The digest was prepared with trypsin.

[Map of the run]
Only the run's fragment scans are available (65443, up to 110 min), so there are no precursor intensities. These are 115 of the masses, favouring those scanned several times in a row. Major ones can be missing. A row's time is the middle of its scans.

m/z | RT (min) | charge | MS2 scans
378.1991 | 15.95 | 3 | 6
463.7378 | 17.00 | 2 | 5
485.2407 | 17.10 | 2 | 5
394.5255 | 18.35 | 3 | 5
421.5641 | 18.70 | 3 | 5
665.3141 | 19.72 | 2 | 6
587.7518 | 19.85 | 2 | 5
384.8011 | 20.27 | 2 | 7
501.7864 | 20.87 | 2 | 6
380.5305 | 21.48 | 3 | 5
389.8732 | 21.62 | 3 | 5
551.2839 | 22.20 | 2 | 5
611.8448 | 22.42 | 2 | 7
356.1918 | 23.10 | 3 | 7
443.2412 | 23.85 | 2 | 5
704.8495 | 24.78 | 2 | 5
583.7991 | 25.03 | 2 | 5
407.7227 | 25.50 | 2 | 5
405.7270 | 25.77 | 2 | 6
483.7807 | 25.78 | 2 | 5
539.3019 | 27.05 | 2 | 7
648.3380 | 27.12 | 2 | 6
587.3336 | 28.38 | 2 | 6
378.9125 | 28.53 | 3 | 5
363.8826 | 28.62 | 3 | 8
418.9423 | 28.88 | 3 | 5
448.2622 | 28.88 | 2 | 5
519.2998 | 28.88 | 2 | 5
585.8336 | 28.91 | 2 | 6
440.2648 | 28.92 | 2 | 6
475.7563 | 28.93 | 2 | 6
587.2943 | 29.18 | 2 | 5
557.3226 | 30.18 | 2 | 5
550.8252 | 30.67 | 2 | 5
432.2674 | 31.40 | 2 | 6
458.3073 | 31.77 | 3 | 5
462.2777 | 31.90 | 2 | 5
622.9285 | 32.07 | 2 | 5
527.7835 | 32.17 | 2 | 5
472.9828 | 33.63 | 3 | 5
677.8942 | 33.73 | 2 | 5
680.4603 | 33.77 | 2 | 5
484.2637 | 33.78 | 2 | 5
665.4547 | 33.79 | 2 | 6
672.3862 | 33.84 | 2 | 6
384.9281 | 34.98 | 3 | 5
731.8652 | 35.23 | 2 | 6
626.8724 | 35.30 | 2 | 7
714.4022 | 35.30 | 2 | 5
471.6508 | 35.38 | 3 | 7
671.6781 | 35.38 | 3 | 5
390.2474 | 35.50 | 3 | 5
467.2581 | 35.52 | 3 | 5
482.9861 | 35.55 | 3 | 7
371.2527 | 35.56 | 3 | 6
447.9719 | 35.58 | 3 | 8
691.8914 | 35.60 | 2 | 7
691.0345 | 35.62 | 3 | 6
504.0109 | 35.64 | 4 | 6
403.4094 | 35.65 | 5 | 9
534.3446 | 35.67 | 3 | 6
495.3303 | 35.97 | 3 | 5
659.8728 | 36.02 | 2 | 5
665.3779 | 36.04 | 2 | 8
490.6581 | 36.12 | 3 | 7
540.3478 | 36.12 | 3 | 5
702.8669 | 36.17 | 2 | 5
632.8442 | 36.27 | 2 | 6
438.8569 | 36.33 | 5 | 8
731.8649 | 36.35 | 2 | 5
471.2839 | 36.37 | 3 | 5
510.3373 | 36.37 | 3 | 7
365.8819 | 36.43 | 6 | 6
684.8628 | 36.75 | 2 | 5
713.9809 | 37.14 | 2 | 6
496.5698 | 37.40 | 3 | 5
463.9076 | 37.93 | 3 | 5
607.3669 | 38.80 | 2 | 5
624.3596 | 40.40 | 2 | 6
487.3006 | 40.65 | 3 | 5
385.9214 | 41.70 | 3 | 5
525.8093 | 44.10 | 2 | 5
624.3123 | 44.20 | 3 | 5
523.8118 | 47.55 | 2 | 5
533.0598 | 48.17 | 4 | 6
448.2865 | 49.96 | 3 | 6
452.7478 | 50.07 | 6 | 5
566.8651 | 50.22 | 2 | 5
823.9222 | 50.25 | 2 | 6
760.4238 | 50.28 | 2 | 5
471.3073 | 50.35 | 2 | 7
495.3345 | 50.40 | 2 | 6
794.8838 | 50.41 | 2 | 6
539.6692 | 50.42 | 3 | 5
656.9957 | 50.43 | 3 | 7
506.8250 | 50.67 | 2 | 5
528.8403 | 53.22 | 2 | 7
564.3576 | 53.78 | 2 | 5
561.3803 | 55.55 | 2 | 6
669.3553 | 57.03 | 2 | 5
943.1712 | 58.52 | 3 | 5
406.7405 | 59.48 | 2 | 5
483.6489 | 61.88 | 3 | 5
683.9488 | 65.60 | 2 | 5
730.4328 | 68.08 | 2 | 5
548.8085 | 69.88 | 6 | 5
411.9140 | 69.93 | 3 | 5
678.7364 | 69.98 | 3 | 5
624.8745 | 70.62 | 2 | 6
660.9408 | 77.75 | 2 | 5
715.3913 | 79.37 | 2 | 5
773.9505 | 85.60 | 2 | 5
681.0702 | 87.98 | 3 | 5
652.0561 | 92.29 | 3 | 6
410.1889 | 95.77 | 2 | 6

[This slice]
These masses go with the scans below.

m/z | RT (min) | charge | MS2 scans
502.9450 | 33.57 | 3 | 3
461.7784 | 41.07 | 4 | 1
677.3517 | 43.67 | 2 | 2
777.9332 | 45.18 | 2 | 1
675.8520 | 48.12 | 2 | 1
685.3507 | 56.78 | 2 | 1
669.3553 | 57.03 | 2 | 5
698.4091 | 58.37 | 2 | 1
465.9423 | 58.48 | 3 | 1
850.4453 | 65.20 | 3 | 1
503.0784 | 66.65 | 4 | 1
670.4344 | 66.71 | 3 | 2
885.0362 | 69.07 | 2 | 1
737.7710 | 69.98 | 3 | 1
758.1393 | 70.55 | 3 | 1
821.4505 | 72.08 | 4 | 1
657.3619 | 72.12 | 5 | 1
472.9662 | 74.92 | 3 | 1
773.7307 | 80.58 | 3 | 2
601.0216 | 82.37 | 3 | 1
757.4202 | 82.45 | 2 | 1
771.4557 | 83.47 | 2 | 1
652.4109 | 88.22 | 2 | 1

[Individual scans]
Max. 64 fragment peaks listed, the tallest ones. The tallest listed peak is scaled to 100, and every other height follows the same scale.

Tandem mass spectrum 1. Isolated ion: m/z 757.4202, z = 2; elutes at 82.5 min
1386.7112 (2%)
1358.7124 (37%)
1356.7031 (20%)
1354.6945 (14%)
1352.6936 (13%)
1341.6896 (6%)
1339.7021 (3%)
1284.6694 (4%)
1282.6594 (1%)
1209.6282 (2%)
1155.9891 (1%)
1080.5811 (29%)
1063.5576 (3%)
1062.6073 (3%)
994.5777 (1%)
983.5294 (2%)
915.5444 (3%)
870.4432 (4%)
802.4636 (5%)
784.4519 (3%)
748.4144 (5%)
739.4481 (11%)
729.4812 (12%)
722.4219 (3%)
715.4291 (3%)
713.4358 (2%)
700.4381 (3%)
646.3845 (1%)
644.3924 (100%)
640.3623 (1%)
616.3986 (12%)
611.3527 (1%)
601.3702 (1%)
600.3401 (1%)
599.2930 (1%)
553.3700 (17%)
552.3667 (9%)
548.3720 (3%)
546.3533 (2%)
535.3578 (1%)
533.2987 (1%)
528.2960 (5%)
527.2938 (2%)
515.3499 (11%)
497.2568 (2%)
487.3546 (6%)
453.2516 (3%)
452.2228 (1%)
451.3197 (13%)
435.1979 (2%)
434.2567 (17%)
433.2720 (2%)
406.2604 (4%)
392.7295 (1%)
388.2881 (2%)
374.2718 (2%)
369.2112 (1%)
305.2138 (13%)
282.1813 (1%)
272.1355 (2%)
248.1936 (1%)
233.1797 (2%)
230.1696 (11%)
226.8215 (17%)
Putative peptide: (tmtpro)-EPLASLFYNR, firm
Peak assignments: y2-NH3 = 272.1355; int(PLA) = 282.1813; whole tag = 305.2138; int(PLAS) = 369.2112; a1 = 406.2604; b1 = 434.2567; y3-NH3 = 435.1979; y3 = 452.2228; y4 = 599.2930; a3 = 616.3986; b3 = 644.3924; b4 = 715.4291; precursor-H2O^2 = 748.4144; b5-H2O = 784.4519; b5 = 802.4636; y7 = 870.4432; b6 = 915.5444; y8 = 983.5294; b7 = 1062.6073; y9-NH3 = 1063.5576; y9 = 1080.5811

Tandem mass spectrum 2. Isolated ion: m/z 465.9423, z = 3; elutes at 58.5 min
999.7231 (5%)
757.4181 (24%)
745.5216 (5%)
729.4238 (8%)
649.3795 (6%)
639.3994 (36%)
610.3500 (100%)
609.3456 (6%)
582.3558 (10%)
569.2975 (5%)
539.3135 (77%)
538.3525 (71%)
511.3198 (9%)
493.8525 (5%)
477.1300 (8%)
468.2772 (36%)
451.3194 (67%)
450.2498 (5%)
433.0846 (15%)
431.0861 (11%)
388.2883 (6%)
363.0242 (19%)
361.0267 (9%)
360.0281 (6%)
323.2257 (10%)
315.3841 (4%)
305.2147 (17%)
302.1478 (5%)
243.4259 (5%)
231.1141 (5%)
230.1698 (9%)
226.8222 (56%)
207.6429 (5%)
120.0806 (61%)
Putative peptide: (tmtpro)-YAAFTSK(tmtpro), firm
Peak assignments: immonium F = 120.0806; whole tag = 305.2147; y1 = 451.3194; b1 = 468.2772; a2 = 511.3198; y2 = 538.3525; b2 = 539.3135; a3 = 582.3558; b3 = 610.3500; y3 = 639.3994; a4 = 729.4238; b4 = 757.4181

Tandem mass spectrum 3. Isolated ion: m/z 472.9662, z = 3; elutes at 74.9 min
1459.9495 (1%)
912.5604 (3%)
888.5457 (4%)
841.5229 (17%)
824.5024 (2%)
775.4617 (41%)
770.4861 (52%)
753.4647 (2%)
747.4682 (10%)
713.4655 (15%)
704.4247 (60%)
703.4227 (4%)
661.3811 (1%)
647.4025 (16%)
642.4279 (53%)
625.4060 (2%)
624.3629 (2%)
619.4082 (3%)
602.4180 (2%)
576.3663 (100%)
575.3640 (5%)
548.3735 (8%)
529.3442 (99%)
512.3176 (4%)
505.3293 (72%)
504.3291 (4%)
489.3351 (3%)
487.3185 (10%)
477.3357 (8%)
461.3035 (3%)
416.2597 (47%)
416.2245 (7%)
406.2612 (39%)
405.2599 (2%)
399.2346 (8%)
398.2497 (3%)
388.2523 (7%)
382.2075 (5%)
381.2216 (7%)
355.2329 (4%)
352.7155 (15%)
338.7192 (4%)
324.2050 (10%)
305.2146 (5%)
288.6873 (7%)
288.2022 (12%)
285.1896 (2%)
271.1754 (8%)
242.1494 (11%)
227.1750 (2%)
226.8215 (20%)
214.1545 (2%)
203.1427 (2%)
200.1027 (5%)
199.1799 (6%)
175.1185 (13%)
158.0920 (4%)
Putative peptide: (tmtpro)-TVAAGALLQLR, firm
Peak assignments: y1-NH3 = 158.0920; y1 = 175.1185; int(LL-CO) = 199.1799; int(AAG) = 200.1027; int(LQ-CO) = 214.1545; int(LL) = 227.1750; int(LQ) = 242.1494; y2-NH3 = 271.1754; y2 = 288.2022; whole tag = 305.2146; int(LLQ) = 355.2329; y3-H2O = 398.2497; y3-NH3 = 399.2346; b1 = 406.2612; y3 = 416.2597; a2 = 477.3357; b2-H2O = 487.3185; b2 = 505.3293; y4-NH3 = 512.3176; y4 = 529.3442; a3 = 548.3735; b3 = 576.3663; a4 = 619.4082; y5-NH3 = 625.4060; y5 = 642.4279; b4 = 647.4025; b5 = 704.4247; y6 = 713.4655; a6 = 747.4682; y7-NH3 = 753.4647; y7 = 770.4861; b6 = 775.4617; y8-NH3 = 824.5024; y8 = 841.5229; b7 = 888.5457; y9 = 912.5604

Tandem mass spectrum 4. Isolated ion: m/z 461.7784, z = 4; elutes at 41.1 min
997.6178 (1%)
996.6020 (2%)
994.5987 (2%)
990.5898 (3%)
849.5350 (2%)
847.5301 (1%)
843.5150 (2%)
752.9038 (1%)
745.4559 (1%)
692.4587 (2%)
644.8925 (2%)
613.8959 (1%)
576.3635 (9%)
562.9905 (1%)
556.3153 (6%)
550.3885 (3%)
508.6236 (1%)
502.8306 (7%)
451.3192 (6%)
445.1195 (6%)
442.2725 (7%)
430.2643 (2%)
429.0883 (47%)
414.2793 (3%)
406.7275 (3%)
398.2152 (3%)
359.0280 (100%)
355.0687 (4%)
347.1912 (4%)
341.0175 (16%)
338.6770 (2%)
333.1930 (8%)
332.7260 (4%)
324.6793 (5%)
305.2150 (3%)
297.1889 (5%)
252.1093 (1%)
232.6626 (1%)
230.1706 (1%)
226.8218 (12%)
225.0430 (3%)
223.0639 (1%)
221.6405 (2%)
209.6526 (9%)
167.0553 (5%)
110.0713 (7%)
Putative peptide: (tmtpro)-HNHFLLNGK(tmtpro)R, firm
Peak assignments: immonium H = 110.0713; b1^2 = 221.6405; whole tag = 305.2150; y3^2 = 332.7260; b3-NH3^2 = 338.6770; b3^2 = 347.1912; a1 = 414.2793; y8^3 = 430.2643; b1 = 442.2725; y6^2 = 502.8306; b2 = 556.3153; y7^2 = 576.3635; y8^2 = 644.8925

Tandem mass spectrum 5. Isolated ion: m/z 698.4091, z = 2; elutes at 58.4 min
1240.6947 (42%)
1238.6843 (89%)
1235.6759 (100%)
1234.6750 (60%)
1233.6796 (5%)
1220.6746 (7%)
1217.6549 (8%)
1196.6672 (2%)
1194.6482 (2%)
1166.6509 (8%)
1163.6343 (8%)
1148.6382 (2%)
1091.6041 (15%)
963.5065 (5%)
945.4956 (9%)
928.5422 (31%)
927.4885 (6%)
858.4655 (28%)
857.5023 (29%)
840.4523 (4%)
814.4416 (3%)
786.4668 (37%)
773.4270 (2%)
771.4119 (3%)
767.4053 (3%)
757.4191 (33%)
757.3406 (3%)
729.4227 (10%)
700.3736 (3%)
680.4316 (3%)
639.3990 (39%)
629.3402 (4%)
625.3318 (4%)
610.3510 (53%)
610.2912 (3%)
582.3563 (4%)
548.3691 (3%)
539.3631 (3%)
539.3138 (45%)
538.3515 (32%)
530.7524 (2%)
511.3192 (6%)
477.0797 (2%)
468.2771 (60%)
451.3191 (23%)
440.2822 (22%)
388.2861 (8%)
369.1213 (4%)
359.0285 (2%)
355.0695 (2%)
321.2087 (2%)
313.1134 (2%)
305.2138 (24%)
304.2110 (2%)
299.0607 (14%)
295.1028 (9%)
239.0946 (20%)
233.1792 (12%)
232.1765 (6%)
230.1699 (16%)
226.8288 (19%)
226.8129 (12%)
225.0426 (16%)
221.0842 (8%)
The same neutral mass as scan 2, at another charge and at about the same time. Recurring here: scan 2's b1, b2, b3, b4, y1, y2 and y3.
Putative peptide: (tmtpro)-YAAFTSK(tmtpro), firm
Peak assignments: whole tag = 305.2138; a1 = 440.2822; y1 = 451.3191; b1 = 468.2771; a2 = 511.3192; y2 = 538.3515; b2 = 539.3138; a3 = 582.3563; b3 = 610.3510; y3 = 639.3990; a4 = 729.4227; b4 = 757.4191; y4 = 786.4668; b5-H2O = 840.4523; y5 = 857.5023; b5 = 858.4655; b6-H2O = 927.4885; y6 = 928.5422; b6 = 945.4956

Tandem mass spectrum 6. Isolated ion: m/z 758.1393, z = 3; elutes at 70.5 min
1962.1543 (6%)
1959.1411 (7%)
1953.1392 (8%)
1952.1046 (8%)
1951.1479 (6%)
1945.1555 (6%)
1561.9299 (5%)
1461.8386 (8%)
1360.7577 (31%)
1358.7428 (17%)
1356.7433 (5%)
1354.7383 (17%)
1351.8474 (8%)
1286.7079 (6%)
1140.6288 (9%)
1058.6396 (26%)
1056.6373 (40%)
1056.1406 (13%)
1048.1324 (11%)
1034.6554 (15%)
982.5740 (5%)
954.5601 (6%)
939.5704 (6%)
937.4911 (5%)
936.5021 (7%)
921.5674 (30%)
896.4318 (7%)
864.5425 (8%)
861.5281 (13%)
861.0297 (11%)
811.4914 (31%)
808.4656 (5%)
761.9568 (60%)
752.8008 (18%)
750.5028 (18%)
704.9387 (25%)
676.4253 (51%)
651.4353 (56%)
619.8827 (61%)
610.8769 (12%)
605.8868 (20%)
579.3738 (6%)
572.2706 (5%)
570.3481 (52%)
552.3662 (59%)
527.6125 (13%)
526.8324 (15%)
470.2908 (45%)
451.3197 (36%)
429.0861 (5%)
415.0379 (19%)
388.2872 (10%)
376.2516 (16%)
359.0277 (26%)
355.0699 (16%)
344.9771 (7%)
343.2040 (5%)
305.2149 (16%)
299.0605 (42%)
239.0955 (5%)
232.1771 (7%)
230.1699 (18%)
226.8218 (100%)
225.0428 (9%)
Putative peptide: (tmtpro)-SK(tmtpro)DLSVIGNVVTK(tmtpro), firm
Peak assignments: whole tag = 305.2149; y1 = 451.3197; b3^2 = 470.2908; b4^2 = 526.8324; y2 = 552.3662; b5^2 = 570.3481; y9^2 = 610.8769; b6^2 = 619.8827; y3 = 651.4353; b7^2 = 676.4253; b8^2 = 704.9387; y4 = 750.5028; b9^2 = 761.9568; b10^2 = 811.4914; b11^2 = 861.0297; b11^2 13C = 861.5281; y5 = 864.5425; y6 = 921.5674; b3 = 939.5704; y7 = 1034.6554; b7 = 1351.8474

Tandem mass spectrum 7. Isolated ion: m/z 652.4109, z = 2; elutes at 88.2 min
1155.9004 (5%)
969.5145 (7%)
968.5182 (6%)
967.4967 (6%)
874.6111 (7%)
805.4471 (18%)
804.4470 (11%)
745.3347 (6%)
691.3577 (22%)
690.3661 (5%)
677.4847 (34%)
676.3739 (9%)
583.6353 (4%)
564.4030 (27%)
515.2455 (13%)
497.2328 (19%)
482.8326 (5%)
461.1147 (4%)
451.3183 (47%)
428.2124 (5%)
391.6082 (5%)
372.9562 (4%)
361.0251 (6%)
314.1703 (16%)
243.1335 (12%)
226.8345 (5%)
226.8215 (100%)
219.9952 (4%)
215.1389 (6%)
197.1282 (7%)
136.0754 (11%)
Putative peptide: no confident match

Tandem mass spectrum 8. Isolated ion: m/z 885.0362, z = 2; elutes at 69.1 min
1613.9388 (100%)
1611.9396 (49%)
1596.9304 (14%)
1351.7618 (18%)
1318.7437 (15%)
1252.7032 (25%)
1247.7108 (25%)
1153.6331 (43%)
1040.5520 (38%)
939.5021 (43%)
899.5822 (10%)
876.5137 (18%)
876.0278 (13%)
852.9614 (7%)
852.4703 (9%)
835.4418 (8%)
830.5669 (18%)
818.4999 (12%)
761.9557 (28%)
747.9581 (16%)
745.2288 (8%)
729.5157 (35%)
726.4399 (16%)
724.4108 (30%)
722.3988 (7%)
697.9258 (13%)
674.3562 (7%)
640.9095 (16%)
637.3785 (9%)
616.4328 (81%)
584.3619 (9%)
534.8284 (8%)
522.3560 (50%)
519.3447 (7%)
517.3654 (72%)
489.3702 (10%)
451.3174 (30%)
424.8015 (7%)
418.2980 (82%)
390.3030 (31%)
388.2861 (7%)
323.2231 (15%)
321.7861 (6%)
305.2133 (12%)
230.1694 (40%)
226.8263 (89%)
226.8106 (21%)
Putative peptide: (tmtpro)-LVVLTSQSDAK(tmtpro), firm
Peak assignments: whole tag = 305.2133; a1 = 390.3030; b1 = 418.2980; y1 = 451.3174; a2 = 489.3702; b2 = 517.3654; y2 = 522.3560; b3 = 616.4328; y3 = 637.3785; y4 = 724.4108; b4 = 729.5157; b5 = 830.5669; y5-NH3 = 835.4418; y5 = 852.4703; precursor-H2O^2 = 876.0278; precursor-NH3^2 = 876.5137; b6-H2O = 899.5822; y6 = 939.5021; y7 = 1040.5520; y8 = 1153.6331; b9 = 1247.7108; y9 = 1252.7032; b10 = 1318.7437; y10 = 1351.7618

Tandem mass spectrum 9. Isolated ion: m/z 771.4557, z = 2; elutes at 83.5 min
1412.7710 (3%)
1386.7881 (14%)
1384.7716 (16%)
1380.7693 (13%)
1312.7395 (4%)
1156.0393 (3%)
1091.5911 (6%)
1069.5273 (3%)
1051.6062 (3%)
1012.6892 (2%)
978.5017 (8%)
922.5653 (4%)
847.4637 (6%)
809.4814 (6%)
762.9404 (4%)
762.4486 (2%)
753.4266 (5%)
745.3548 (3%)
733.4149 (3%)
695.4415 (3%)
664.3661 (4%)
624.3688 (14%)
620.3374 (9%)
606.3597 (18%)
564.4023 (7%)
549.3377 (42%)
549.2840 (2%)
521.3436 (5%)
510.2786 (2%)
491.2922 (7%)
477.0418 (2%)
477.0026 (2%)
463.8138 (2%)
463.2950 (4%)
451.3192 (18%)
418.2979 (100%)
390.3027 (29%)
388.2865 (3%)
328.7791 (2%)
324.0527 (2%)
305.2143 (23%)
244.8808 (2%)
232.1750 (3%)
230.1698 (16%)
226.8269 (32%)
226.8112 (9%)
Putative peptide: (tmtpro)-WELNMLK(tmtpro), firm
Peak assignments: whole tag = 305.2143; y1 = 451.3192; a1 = 463.2950; b1 = 491.2922; y2 = 564.4023; b2 = 620.3374; y3 = 695.4415; b3 = 733.4149; precursor-H2O^2 = 762.4486; precursor-NH3^2 = 762.9404; y4 = 809.4814; b4 = 847.4637; y5 = 922.5653; b5 = 978.5017; y6 = 1051.6062; b6 = 1091.5911

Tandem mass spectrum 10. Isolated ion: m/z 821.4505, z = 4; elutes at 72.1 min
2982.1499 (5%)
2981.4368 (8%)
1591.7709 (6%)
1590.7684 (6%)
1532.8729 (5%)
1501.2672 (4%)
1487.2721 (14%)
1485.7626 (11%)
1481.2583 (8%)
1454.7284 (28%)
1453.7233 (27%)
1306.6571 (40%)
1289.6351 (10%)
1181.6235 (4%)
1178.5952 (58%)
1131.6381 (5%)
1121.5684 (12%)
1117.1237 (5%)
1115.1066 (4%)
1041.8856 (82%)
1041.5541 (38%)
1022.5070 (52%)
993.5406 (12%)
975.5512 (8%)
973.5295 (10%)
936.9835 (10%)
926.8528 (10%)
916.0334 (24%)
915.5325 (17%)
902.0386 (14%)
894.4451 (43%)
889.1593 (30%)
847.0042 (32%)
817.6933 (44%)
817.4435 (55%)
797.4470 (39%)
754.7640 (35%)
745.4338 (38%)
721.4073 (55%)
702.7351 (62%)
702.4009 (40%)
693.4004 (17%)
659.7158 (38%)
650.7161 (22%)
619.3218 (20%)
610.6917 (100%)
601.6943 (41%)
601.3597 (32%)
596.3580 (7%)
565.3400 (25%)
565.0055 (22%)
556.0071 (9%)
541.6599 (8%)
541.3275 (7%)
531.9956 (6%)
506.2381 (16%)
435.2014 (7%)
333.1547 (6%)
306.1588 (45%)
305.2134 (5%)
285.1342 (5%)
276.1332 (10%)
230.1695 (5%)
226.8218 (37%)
Putative peptide: (tmtpro)-GREQFGK(tmtpro)PIAHFQGVQFQLAEMR, firm
Peak assignments: int(QF) = 276.1332; int(HF) = 285.1342; whole tag = 305.2134; y2 = 306.1588; int(QFG) = 333.1547; y3 = 435.2014; y4 = 506.2381; b9^3 = 541.3275; b9^3 13C = 541.6599; b10^3 = 565.0055; b10^3 13C = 565.3400; b11^3 = 610.6917; y5 = 619.3218; b12^3 = 659.7158; b13^3 = 702.4009; b13^3 13C = 702.7351; b14^3 = 721.4073; b10^2 = 847.0042; y7 = 894.4451; b11^2 = 915.5325; b11^2 13C = 916.0334; y8 = 1022.5070; y9 = 1121.5684; y10 = 1178.5952; y11-NH3 = 1289.6351; y11 = 1306.6571; y12 = 1453.7233; y12 13C = 1454.7284; y13 = 1590.7684; y13 13C = 1591.7709

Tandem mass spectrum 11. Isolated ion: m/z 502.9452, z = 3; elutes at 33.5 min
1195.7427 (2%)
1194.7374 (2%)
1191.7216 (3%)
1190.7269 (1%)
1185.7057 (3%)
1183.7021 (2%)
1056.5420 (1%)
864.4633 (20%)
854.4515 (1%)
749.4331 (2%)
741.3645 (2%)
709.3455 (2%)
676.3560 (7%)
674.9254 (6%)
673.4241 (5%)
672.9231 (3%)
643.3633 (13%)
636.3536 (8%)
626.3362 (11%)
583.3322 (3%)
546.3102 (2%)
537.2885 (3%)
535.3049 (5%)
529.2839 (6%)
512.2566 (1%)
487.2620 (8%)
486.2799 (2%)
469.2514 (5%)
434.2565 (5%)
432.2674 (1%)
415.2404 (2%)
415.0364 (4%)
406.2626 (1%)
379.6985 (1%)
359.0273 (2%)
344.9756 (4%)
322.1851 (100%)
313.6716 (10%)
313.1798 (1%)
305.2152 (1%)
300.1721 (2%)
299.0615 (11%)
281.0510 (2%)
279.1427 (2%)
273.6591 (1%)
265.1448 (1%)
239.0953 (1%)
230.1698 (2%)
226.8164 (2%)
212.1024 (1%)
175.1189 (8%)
Putative peptide: (tmtpro)-ETTLDPNTRR, firm
Peak assignments: y1 = 175.1189; int(PN) = 212.1024; y4-NH3^2 = 265.1448; y4^2 = 273.6591; whole tag = 305.2152; y5-H2O^2 = 313.1798; y5-NH3^2 = 313.6716; y5^2 = 322.1851; y6^2 = 379.6985; a1 = 406.2626; y3-NH3 = 415.2404; y3 = 432.2674; b1 = 434.2565; int(PNTR) = 469.2514; y4-NH3 = 529.2839; b2 = 535.3049; y9^2 = 537.2885; y4 = 546.3102; y5-NH3 = 626.3362; b3 = 636.3536; y5 = 643.3633; y6-NH3 = 741.3645; b4 = 749.4331; y7-NH3 = 854.4515; b5 = 864.4633; y9-NH3 = 1056.5420

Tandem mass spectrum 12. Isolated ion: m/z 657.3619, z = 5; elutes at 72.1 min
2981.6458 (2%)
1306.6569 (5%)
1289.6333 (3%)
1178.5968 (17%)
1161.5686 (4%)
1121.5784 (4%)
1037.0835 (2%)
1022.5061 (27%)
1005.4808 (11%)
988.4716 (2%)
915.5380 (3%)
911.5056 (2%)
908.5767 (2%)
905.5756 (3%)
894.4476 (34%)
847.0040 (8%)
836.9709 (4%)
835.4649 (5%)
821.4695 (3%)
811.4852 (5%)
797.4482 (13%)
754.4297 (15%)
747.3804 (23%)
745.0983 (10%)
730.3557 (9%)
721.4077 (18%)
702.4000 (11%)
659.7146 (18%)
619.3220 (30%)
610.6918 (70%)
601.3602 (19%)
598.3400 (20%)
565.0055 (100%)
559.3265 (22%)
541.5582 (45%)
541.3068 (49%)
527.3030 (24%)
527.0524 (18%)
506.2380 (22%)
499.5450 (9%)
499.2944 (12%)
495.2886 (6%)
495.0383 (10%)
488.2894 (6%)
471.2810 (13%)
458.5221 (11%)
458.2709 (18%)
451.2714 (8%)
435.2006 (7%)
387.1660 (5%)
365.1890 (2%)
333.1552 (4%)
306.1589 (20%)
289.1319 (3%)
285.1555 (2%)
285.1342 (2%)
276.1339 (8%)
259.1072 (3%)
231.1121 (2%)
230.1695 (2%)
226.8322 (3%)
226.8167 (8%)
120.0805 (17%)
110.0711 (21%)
Same neutral mass as scan 10, at another charge and at about the same time. Recurring here: scan 10's y3, y4, y5, y7, y8, y9, y10 and y11.
Putative peptide: (tmtpro)-GREQFGK(tmtpro)PIAHFQGVQFQLAEMR, firm
Peak assignments: immonium H = 110.0711; immonium F = 120.0805; int(QF) = 276.1339; int(HF) = 285.1342; int(QGV) = 285.1555; y2-NH3 = 289.1319; y2 = 306.1589; int(QFG) = 333.1552; y6-H2O^2 = 365.1890; y3 = 435.2006; b7^3 = 471.2810; y4 = 506.2380; b10^3 = 565.0055; b11^3 = 610.6918; y5 = 619.3220; b12^3 = 659.7146; b13^3 = 702.4000; b14^3 = 721.4077; y6-NH3 = 730.3557; y6 = 747.3804; b15^3 = 754.4297; b9^2 = 811.4852; b10^2 = 847.0040; y7 = 894.4476; b11^2 = 915.5380; y8-NH3 = 1005.4808; y8 = 1022.5061; y9 = 1121.5784; y10-NH3 = 1161.5686; y10 = 1178.5968; y11-NH3 = 1289.6333; y11 = 1306.6569

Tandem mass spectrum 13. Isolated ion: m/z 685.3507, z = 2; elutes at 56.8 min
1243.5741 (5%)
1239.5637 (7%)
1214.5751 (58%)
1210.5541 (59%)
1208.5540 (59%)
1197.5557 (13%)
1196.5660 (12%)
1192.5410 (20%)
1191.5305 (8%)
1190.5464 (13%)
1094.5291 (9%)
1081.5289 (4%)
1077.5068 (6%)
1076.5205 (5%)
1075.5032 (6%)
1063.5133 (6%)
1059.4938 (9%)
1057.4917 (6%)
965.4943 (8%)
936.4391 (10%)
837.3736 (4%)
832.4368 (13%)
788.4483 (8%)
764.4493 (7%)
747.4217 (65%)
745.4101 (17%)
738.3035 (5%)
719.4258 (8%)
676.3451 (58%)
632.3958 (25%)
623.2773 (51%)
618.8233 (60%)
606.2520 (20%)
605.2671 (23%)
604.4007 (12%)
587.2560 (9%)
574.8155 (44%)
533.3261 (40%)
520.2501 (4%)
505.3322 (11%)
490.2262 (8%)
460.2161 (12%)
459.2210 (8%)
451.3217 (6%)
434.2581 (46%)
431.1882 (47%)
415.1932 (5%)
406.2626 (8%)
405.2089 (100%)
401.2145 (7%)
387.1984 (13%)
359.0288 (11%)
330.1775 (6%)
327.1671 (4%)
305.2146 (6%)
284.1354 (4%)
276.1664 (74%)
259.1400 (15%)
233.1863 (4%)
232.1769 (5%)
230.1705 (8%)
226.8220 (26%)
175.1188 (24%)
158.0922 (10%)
Putative peptide: (tmtpro)-EVVDW(diox)ETR, good
Peak assignments: y1-NH3 = 158.0922; y1 = 175.1188; y2-NH3 = 259.1400; y2 = 276.1664; whole tag = 305.2146; y3-H2O = 387.1984; y3 = 405.2089; a1 = 406.2626; b1 = 434.2581; y7-NH3^2 = 460.2161; a2 = 505.3322; b2 = 533.3261; a3 = 604.4007; y4-H2O = 605.2671; y4-NH3 = 606.2520; y4 = 623.2773; b3 = 632.3958; precursor-H2O^2 = 676.3451; a4 = 719.4258; y5 = 738.3035; b4 = 747.4217; y6 = 837.3736; y7 = 936.4391; b5 = 965.4943; b6-H2O = 1076.5205; b6 = 1094.5291

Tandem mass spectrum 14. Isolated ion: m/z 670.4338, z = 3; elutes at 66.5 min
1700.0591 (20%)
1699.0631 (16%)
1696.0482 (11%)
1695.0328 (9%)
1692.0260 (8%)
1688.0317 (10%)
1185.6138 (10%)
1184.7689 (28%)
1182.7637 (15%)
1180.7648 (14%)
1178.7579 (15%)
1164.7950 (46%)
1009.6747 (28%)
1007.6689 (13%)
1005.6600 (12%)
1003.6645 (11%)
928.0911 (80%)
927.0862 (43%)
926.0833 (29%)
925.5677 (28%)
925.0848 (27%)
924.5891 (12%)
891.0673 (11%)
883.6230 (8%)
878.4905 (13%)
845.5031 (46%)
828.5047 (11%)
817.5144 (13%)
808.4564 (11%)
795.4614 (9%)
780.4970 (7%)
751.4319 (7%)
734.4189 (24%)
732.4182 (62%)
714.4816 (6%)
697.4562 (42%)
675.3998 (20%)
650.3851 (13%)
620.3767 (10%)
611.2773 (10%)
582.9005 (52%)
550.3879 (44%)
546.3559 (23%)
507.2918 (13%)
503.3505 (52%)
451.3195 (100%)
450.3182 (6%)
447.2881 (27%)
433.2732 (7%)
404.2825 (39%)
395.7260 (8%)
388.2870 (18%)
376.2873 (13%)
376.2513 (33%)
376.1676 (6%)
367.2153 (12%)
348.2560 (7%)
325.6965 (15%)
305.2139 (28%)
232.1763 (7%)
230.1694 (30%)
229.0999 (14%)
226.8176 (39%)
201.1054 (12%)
Putative peptide: (tmtpro)-AAVEGIPALK(tmtpro)K(tmtpro), firm
Peak assignments: whole tag = 305.2139; a1 = 348.2560; b1 = 376.2513; b2 = 447.2881; y1 = 451.3195; b3 = 546.3559; y5^2 = 582.9005; b4 = 675.3998; int(PALK(tmtpro)) = 714.4816; b5 = 732.4182; a6 = 817.5144; b6 = 845.5031; y2 = 883.6230; y5 = 1164.7950
Probable co-eluting peptide: (tmtpro)-VVM(ox)TGPSK(tmtpro)DNTPMFVK(tmtpro), 4+, precursor 670.63. Ions: b2 = 503.3505; y2 = 550.3879; b3 = 650.3851; y3 = 697.4562; b4 = 751.4319; b5 = 808.4564

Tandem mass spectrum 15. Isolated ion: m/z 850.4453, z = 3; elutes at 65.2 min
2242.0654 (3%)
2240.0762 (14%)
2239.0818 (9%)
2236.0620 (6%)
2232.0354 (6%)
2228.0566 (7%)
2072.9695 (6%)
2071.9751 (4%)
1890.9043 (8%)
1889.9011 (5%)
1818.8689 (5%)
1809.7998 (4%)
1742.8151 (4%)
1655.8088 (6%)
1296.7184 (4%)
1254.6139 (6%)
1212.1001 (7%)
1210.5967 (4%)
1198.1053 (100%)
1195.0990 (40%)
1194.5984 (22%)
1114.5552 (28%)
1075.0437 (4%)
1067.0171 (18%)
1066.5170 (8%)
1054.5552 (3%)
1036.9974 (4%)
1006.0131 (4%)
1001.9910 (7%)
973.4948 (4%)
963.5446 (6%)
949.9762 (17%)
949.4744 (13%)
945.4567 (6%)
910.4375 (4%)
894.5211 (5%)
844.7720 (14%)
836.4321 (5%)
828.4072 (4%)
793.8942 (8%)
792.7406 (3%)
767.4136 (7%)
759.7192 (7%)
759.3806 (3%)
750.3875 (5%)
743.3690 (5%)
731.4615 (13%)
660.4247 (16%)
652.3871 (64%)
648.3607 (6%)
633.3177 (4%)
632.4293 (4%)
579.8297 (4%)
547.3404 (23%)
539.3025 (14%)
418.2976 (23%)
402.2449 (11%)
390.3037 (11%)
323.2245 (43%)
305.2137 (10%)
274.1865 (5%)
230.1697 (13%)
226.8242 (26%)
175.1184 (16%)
Putative peptide: not identified

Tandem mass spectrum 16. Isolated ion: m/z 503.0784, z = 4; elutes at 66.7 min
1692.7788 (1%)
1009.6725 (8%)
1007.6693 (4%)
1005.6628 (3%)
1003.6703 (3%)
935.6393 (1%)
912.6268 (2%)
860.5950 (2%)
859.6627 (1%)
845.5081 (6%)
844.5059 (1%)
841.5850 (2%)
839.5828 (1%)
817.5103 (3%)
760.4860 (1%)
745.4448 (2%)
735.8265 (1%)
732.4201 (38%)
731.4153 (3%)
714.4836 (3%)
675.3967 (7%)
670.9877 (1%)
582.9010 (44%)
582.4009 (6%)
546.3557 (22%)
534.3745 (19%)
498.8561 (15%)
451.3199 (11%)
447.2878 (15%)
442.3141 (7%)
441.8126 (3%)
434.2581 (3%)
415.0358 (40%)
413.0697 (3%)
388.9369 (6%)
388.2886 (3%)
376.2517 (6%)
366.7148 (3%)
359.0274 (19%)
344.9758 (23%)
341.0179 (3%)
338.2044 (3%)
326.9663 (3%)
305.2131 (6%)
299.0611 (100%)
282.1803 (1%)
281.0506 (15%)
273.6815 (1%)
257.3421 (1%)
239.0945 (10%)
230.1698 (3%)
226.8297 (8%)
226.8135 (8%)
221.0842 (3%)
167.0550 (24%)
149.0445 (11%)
The same neutral mass as scan 14, in a different charge state and at about the same time. Shared peaks include that scan's b1, b2, b3, b4, b5, b6, y1 and y5^2.
Putative peptide: (tmtpro)-AAVEGIPALK(tmtpro)K(tmtpro), firm
Peak assignments: int(IPA) = 282.1803; whole tag = 305.2131; b1 = 376.2517; y5^3 = 388.9369; y2^2 = 442.3141; b2 = 447.2878; y1 = 451.3199; y3^2 = 498.8561; y4^2 = 534.3745; b3 = 546.3557; y5^2 = 582.9010; b4 = 675.3967; int(PALK(tmtpro)) = 714.4836; b5 = 732.4201; a6 = 817.5103; b6 = 845.5081

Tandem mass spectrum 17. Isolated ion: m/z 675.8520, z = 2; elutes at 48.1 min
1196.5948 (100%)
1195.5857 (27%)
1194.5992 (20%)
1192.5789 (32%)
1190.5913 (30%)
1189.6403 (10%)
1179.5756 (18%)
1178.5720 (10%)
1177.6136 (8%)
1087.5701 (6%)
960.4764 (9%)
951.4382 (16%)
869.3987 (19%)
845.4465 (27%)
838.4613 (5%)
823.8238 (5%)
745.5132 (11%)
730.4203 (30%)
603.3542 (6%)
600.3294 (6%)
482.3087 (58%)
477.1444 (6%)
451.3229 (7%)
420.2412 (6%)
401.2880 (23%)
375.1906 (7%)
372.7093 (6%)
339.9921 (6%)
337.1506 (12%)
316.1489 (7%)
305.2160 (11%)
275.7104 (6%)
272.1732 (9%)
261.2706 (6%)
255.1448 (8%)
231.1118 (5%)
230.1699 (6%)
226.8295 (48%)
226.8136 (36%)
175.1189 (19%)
Putative peptide: (tmtpro)-DYGNDPLPR, fair
Peak assignments: y1 = 175.1189; y2-NH3 = 255.1448; y2 = 272.1732; whole tag = 305.2160; b1 = 420.2412; y4 = 482.3087; b5 = 869.3987

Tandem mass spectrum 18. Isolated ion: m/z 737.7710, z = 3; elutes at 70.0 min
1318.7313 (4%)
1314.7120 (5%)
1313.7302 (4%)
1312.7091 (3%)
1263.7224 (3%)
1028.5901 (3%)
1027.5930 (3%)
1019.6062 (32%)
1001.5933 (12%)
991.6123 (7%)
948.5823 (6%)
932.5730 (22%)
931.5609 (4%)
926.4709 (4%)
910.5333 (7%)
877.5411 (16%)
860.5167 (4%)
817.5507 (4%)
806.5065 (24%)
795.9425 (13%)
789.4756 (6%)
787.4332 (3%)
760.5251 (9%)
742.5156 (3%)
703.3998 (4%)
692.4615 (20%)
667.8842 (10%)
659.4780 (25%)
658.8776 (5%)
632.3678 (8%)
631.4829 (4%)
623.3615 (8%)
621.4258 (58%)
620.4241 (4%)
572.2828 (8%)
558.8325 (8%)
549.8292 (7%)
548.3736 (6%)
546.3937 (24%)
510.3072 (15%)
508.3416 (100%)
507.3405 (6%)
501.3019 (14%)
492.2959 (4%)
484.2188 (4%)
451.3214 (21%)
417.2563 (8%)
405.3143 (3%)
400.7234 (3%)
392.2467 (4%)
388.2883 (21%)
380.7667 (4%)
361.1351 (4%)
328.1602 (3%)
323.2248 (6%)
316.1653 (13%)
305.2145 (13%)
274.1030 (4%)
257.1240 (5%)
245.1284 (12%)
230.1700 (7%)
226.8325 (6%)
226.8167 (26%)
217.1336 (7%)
Putative peptide: K(tmtpro)LLTGDSPFAANALGK(tmtpro), good
Peak assignments: int(PF-CO) = 217.1336; int(PF) = 245.1284; int(AAN) = 257.1240; int(TGD) = 274.1030; whole tag = 305.2145; int(PFA) = 316.1653; int(AANA) = 328.1602; int(TGDS) = 361.1351; b4^2 = 380.7667; a1 = 405.3143; y1 = 451.3214; b7-H2O^2 = 501.3019; y2 = 508.3416; b7^2 = 510.3072; b2 = 546.3937; b8-H2O^2 = 549.8292; b8^2 = 558.8325; int(PFAANA) = 572.2828; y3 = 621.4258; b9-H2O^2 = 623.3615; a3 = 631.4829; b9^2 = 632.3678; b10-H2O^2 = 658.8776; b3 = 659.4780; b10^2 = 667.8842; y4 = 692.4615; b11^2 = 703.3998; b4-H2O = 742.5156; b4 = 760.5251; b13-NH3^2 = 787.4332; y5-NH3 = 789.4756; b13^2 = 795.9425; y5 = 806.5065; b5 = 817.5507; y6-NH3 = 860.5167; y6 = 877.5411; y7-NH3 = 931.5609; b6 = 932.5730; y7 = 948.5823; a7 = 991.6123; b7-H2O = 1001.5933; b7 = 1019.6062; b9 = 1263.7224

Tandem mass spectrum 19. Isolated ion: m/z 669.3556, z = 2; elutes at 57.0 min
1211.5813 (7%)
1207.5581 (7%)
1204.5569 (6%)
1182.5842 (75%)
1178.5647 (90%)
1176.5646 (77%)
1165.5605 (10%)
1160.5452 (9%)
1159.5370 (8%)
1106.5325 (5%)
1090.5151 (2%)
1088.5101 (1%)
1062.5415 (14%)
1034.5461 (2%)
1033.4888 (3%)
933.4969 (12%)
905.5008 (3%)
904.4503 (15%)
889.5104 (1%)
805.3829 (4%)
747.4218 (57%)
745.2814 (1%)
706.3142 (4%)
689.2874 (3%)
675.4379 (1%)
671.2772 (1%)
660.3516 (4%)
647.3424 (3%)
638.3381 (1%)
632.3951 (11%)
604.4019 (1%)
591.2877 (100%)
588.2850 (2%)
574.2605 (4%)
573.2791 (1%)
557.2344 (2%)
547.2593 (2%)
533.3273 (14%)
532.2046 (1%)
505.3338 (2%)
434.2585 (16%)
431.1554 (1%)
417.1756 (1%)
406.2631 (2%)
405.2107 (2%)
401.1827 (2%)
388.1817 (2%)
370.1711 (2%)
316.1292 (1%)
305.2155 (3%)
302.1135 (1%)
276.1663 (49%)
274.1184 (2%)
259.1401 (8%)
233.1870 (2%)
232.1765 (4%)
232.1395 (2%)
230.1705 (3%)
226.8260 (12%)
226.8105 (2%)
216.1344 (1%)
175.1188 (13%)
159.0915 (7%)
Against scan 13, this peptide measures about 31.99 Da lighter. The peaks in common include that scan's b1, b2, b3, b4, y1, y2 and y3. Shifted by that mass: that scan's b5 to 933.4969, b6 to 1062.5415, y4 to 591.2877, y5 to 706.3142, y6 to 805.3829.
Putative peptide: (tmtpro)-EVVDWETR, firm
Peak assignments: immonium W = 159.0915; y1 = 175.1188; y2-NH3 = 259.1401; int(DW-CO) = 274.1184; y2 = 276.1663; int(DW) = 302.1135; whole tag = 305.2155; int(WE) = 316.1292; y3-NH3 = 388.1817; int(VDW) = 401.1827; y3 = 405.2107; a1 = 406.2631; int(WET) = 417.1756; int(DWE) = 431.1554; b1 = 434.2585; a2 = 505.3338; int(DWET) = 532.2046; b2 = 533.3273; y4-H2O = 573.2791; y4-NH3 = 574.2605; y4 = 591.2877; a3 = 604.4019; b3 = 632.3951; precursor-H2O^2 = 660.3516; y5-NH3 = 689.2874; y5 = 706.3142; b4 = 747.4218; y6 = 805.3829; y7 = 904.4503; a5 = 905.5008; b5 = 933.4969; a6 = 1034.5461; b6 = 1062.5415

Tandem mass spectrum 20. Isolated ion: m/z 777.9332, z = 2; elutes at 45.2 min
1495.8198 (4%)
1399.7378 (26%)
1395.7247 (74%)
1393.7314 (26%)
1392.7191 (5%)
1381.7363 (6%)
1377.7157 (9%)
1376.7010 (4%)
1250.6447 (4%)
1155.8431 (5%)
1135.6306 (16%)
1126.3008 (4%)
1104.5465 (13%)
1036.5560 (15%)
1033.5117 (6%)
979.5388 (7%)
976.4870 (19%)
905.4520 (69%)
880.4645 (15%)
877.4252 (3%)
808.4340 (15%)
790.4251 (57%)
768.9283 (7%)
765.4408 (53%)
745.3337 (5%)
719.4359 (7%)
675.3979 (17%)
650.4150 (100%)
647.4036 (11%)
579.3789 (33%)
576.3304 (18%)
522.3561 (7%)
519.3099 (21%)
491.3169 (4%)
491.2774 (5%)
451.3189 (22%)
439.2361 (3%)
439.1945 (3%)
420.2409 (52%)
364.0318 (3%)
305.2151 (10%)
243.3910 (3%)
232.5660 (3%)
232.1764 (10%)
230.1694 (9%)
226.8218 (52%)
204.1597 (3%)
Putative peptide: (tmtpro)-DVGVDN(deam)AGAK(tmtpro), firm
Peak assignments: whole tag = 305.2151; b1 = 420.2409; y1 = 451.3189; a2 = 491.3169; b2 = 519.3099; y2 = 522.3561; b3 = 576.3304; y3 = 579.3789; a4 = 647.4036; y4 = 650.4150; b4 = 675.3979; y5 = 765.4408; precursor-H2O^2 = 768.9283; b5 = 790.4251; y6 = 880.4645; b6 = 905.4520; b7 = 976.4870; y7 = 979.5388; b8 = 1033.5117; y8 = 1036.5560; b9 = 1104.5465; y9 = 1135.6306

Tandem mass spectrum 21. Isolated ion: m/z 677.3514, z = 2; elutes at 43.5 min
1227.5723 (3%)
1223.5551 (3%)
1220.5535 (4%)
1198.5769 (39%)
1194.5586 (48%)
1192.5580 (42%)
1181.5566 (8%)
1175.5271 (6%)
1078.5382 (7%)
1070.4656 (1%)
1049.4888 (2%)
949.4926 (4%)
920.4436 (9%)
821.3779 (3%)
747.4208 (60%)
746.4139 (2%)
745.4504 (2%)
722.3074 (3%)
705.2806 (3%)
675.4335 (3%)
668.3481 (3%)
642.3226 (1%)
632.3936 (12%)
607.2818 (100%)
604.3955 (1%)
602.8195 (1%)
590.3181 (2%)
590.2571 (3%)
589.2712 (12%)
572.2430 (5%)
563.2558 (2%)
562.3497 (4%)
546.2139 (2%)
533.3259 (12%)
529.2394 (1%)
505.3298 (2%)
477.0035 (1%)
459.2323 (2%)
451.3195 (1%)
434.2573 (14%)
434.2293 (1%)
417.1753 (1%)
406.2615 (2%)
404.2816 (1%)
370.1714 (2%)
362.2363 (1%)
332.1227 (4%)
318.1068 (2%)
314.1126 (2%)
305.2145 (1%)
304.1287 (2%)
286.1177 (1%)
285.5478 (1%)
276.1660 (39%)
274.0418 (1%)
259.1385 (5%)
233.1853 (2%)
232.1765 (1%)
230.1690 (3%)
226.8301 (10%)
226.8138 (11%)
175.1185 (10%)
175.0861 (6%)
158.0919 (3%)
Against scan 19, the neutral mass is about 15.99 Da heavier. Shared peaks include that scan's b1, b2, b3, b4, y1 and y2. Moved by the same mass: scan 19's b5 to 949.4926, b6 to 1078.5382, y4 to 607.2818, y5 to 722.3074, y6 to 821.3779.
Putative peptide: (tmtpro)-EVVDW(ox)ETR, good
Peak assignments: y1-NH3 = 158.0919; y1 = 175.1185; y2-NH3 = 259.1385; y2 = 276.1660; int(W(ox)E-CO) = 304.1287; whole tag = 305.2145; int(W(ox)E-H2O) = 314.1126; int(DW(ox)) = 318.1068; int(W(ox)E) = 332.1227; a1 = 406.2615; int(VDW(ox)) = 417.1753; b1 = 434.2573; a2 = 505.3298; b2 = 533.3259; y4-H2O = 589.2712; y4-NH3 = 590.2571; a3 = 604.3955; y4 = 607.2818; b3 = 632.3936; precursor-H2O^2 = 668.3481; y5-NH3 = 705.2806; y5 = 722.3074; b4 = 747.4208; y6 = 821.3779; y7 = 920.4436; b5 = 949.4926; b6 = 1078.5382

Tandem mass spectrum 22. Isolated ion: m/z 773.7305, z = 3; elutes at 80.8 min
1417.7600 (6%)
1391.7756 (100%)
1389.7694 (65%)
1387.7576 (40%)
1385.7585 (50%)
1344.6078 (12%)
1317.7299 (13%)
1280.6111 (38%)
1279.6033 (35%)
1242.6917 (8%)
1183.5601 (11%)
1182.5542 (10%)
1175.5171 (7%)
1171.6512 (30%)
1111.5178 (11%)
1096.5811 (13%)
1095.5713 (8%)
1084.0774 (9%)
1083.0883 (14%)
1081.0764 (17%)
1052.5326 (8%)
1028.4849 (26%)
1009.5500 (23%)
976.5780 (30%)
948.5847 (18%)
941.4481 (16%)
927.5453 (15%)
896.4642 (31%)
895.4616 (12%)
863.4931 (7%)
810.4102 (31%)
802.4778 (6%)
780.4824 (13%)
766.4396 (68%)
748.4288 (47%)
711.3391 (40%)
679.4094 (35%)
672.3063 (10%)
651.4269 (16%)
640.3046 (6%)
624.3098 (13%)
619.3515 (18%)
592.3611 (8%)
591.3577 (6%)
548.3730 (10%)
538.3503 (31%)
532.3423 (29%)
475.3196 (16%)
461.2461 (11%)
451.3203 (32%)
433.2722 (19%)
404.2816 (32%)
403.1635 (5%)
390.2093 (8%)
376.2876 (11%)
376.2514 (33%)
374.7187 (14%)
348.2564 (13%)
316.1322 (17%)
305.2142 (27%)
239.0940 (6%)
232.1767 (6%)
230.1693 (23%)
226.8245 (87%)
Putative peptide: (tmtpro)-VAGFSPIPAM(ox)SMVSYASGAR, firm
Peak assignments: whole tag = 305.2142; int(PAM(ox)) = 316.1322; a1 = 376.2876; y4 = 390.2093; int(PAM(ox)S) = 403.1635; b1 = 404.2816; y5 = 461.2461; b2 = 475.3196; b3 = 532.3423; y6 = 624.3098; y13-CH4SO^2 = 640.3046; y13^2 = 672.3063; b4 = 679.4094; y7 = 711.3391; b5-H2O = 748.4288; b5 = 766.4396; y8 = 810.4102; b6 = 863.4931; y9 = 941.4481; a7 = 948.5847; b7 = 976.5780; y10 = 1028.4849; y11-CH4SO = 1111.5178; y11 = 1175.5171; y12-CH4SO = 1182.5542; y12-CH4SO 13C = 1183.5601; y13-CH4SO = 1279.6033; y13-CH4SO 13C = 1280.6111
Probable co-eluting peptide: (tmtpro)-AGWFELSK(tmtpro), 2+, precursor 773.45. Ions: b2 = 433.2722; y1 = 451.3203; y2 = 538.3503; b3 = 619.3515; y4 = 780.4824; b5 = 895.4616; y5 = 927.5453; b7 = 1095.5713

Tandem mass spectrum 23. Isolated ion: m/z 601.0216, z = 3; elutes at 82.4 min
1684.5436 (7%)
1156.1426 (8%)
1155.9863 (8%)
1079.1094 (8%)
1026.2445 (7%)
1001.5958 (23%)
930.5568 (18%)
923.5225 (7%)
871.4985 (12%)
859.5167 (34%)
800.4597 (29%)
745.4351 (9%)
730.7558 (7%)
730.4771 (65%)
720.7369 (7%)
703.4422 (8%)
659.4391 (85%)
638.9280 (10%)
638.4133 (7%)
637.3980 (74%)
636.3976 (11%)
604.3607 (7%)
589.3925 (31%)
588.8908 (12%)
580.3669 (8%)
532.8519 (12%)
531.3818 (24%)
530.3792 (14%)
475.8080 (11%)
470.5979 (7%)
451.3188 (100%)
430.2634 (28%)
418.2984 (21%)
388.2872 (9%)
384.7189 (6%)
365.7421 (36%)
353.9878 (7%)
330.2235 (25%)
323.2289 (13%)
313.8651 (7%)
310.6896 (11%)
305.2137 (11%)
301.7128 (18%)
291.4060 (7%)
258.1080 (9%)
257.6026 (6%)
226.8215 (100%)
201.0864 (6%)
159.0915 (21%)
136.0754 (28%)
Putative peptide: (tmtpro)-ILAGAEAAYWK(tmtpro), firm
Peak assignments: immonium Y = 136.0754; immonium W = 159.0915; int(AE) = 201.0864; int(GAE) = 258.1080; whole tag = 305.2137; y2-NH3^2 = 310.6896; b1 = 418.2984; y1 = 451.3188; b2 = 531.3818; y2 = 637.3980; b4 = 659.4391; b5 = 730.4771; y3 = 800.4597; b6 = 859.5167; y4 = 871.4985; b7 = 930.5568; b8 = 1001.5958

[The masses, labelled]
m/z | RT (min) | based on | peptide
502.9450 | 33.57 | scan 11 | (tmtpro)-ETTLDPNTRR
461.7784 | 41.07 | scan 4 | (tmtpro)-HNHFLLNGK(tmtpro)R
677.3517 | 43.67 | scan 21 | (tmtpro)-EVVDW(ox)ETR
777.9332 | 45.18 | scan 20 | (tmtpro)-DVGVDN(deam)AGAK(tmtpro)
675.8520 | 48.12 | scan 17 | (tmtpro)-DYGNDPLPR (uncertain)
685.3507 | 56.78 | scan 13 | (tmtpro)-EVVDW(diox)ETR
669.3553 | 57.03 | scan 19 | (tmtpro)-EVVDWETR
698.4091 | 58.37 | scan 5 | (tmtpro)-YAAFTSK(tmtpro)
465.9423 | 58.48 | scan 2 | (tmtpro)-YAAFTSK(tmtpro)
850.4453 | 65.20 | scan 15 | unlabelled
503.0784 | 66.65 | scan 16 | (tmtpro)-AAVEGIPALK(tmtpro)K(tmtpro)
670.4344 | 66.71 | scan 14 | (tmtpro)-AAVEGIPALK(tmtpro)K(tmtpro)
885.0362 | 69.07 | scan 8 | (tmtpro)-LVVLTSQSDAK(tmtpro)
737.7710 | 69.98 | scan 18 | K(tmtpro)LLTGDSPFAANALGK(tmtpro)
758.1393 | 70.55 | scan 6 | (tmtpro)-SK(tmtpro)DLSVIGNVVTK(tmtpro)
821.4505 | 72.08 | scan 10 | (tmtpro)-GREQFGK(tmtpro)PIAHFQGVQFQLAEMR
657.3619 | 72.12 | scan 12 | (tmtpro)-GREQFGK(tmtpro)PIAHFQGVQFQLAEMR
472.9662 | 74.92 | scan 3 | (tmtpro)-TVAAGALLQLR
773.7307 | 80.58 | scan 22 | (tmtpro)-VAGFSPIPAM(ox)SMVSYASGAR
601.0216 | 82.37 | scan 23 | (tmtpro)-ILAGAEAAYWK(tmtpro)
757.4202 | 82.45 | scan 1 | (tmtpro)-EPLASLFYNR
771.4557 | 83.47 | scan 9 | (tmtpro)-WELNMLK(tmtpro)
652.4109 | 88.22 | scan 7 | unlabelled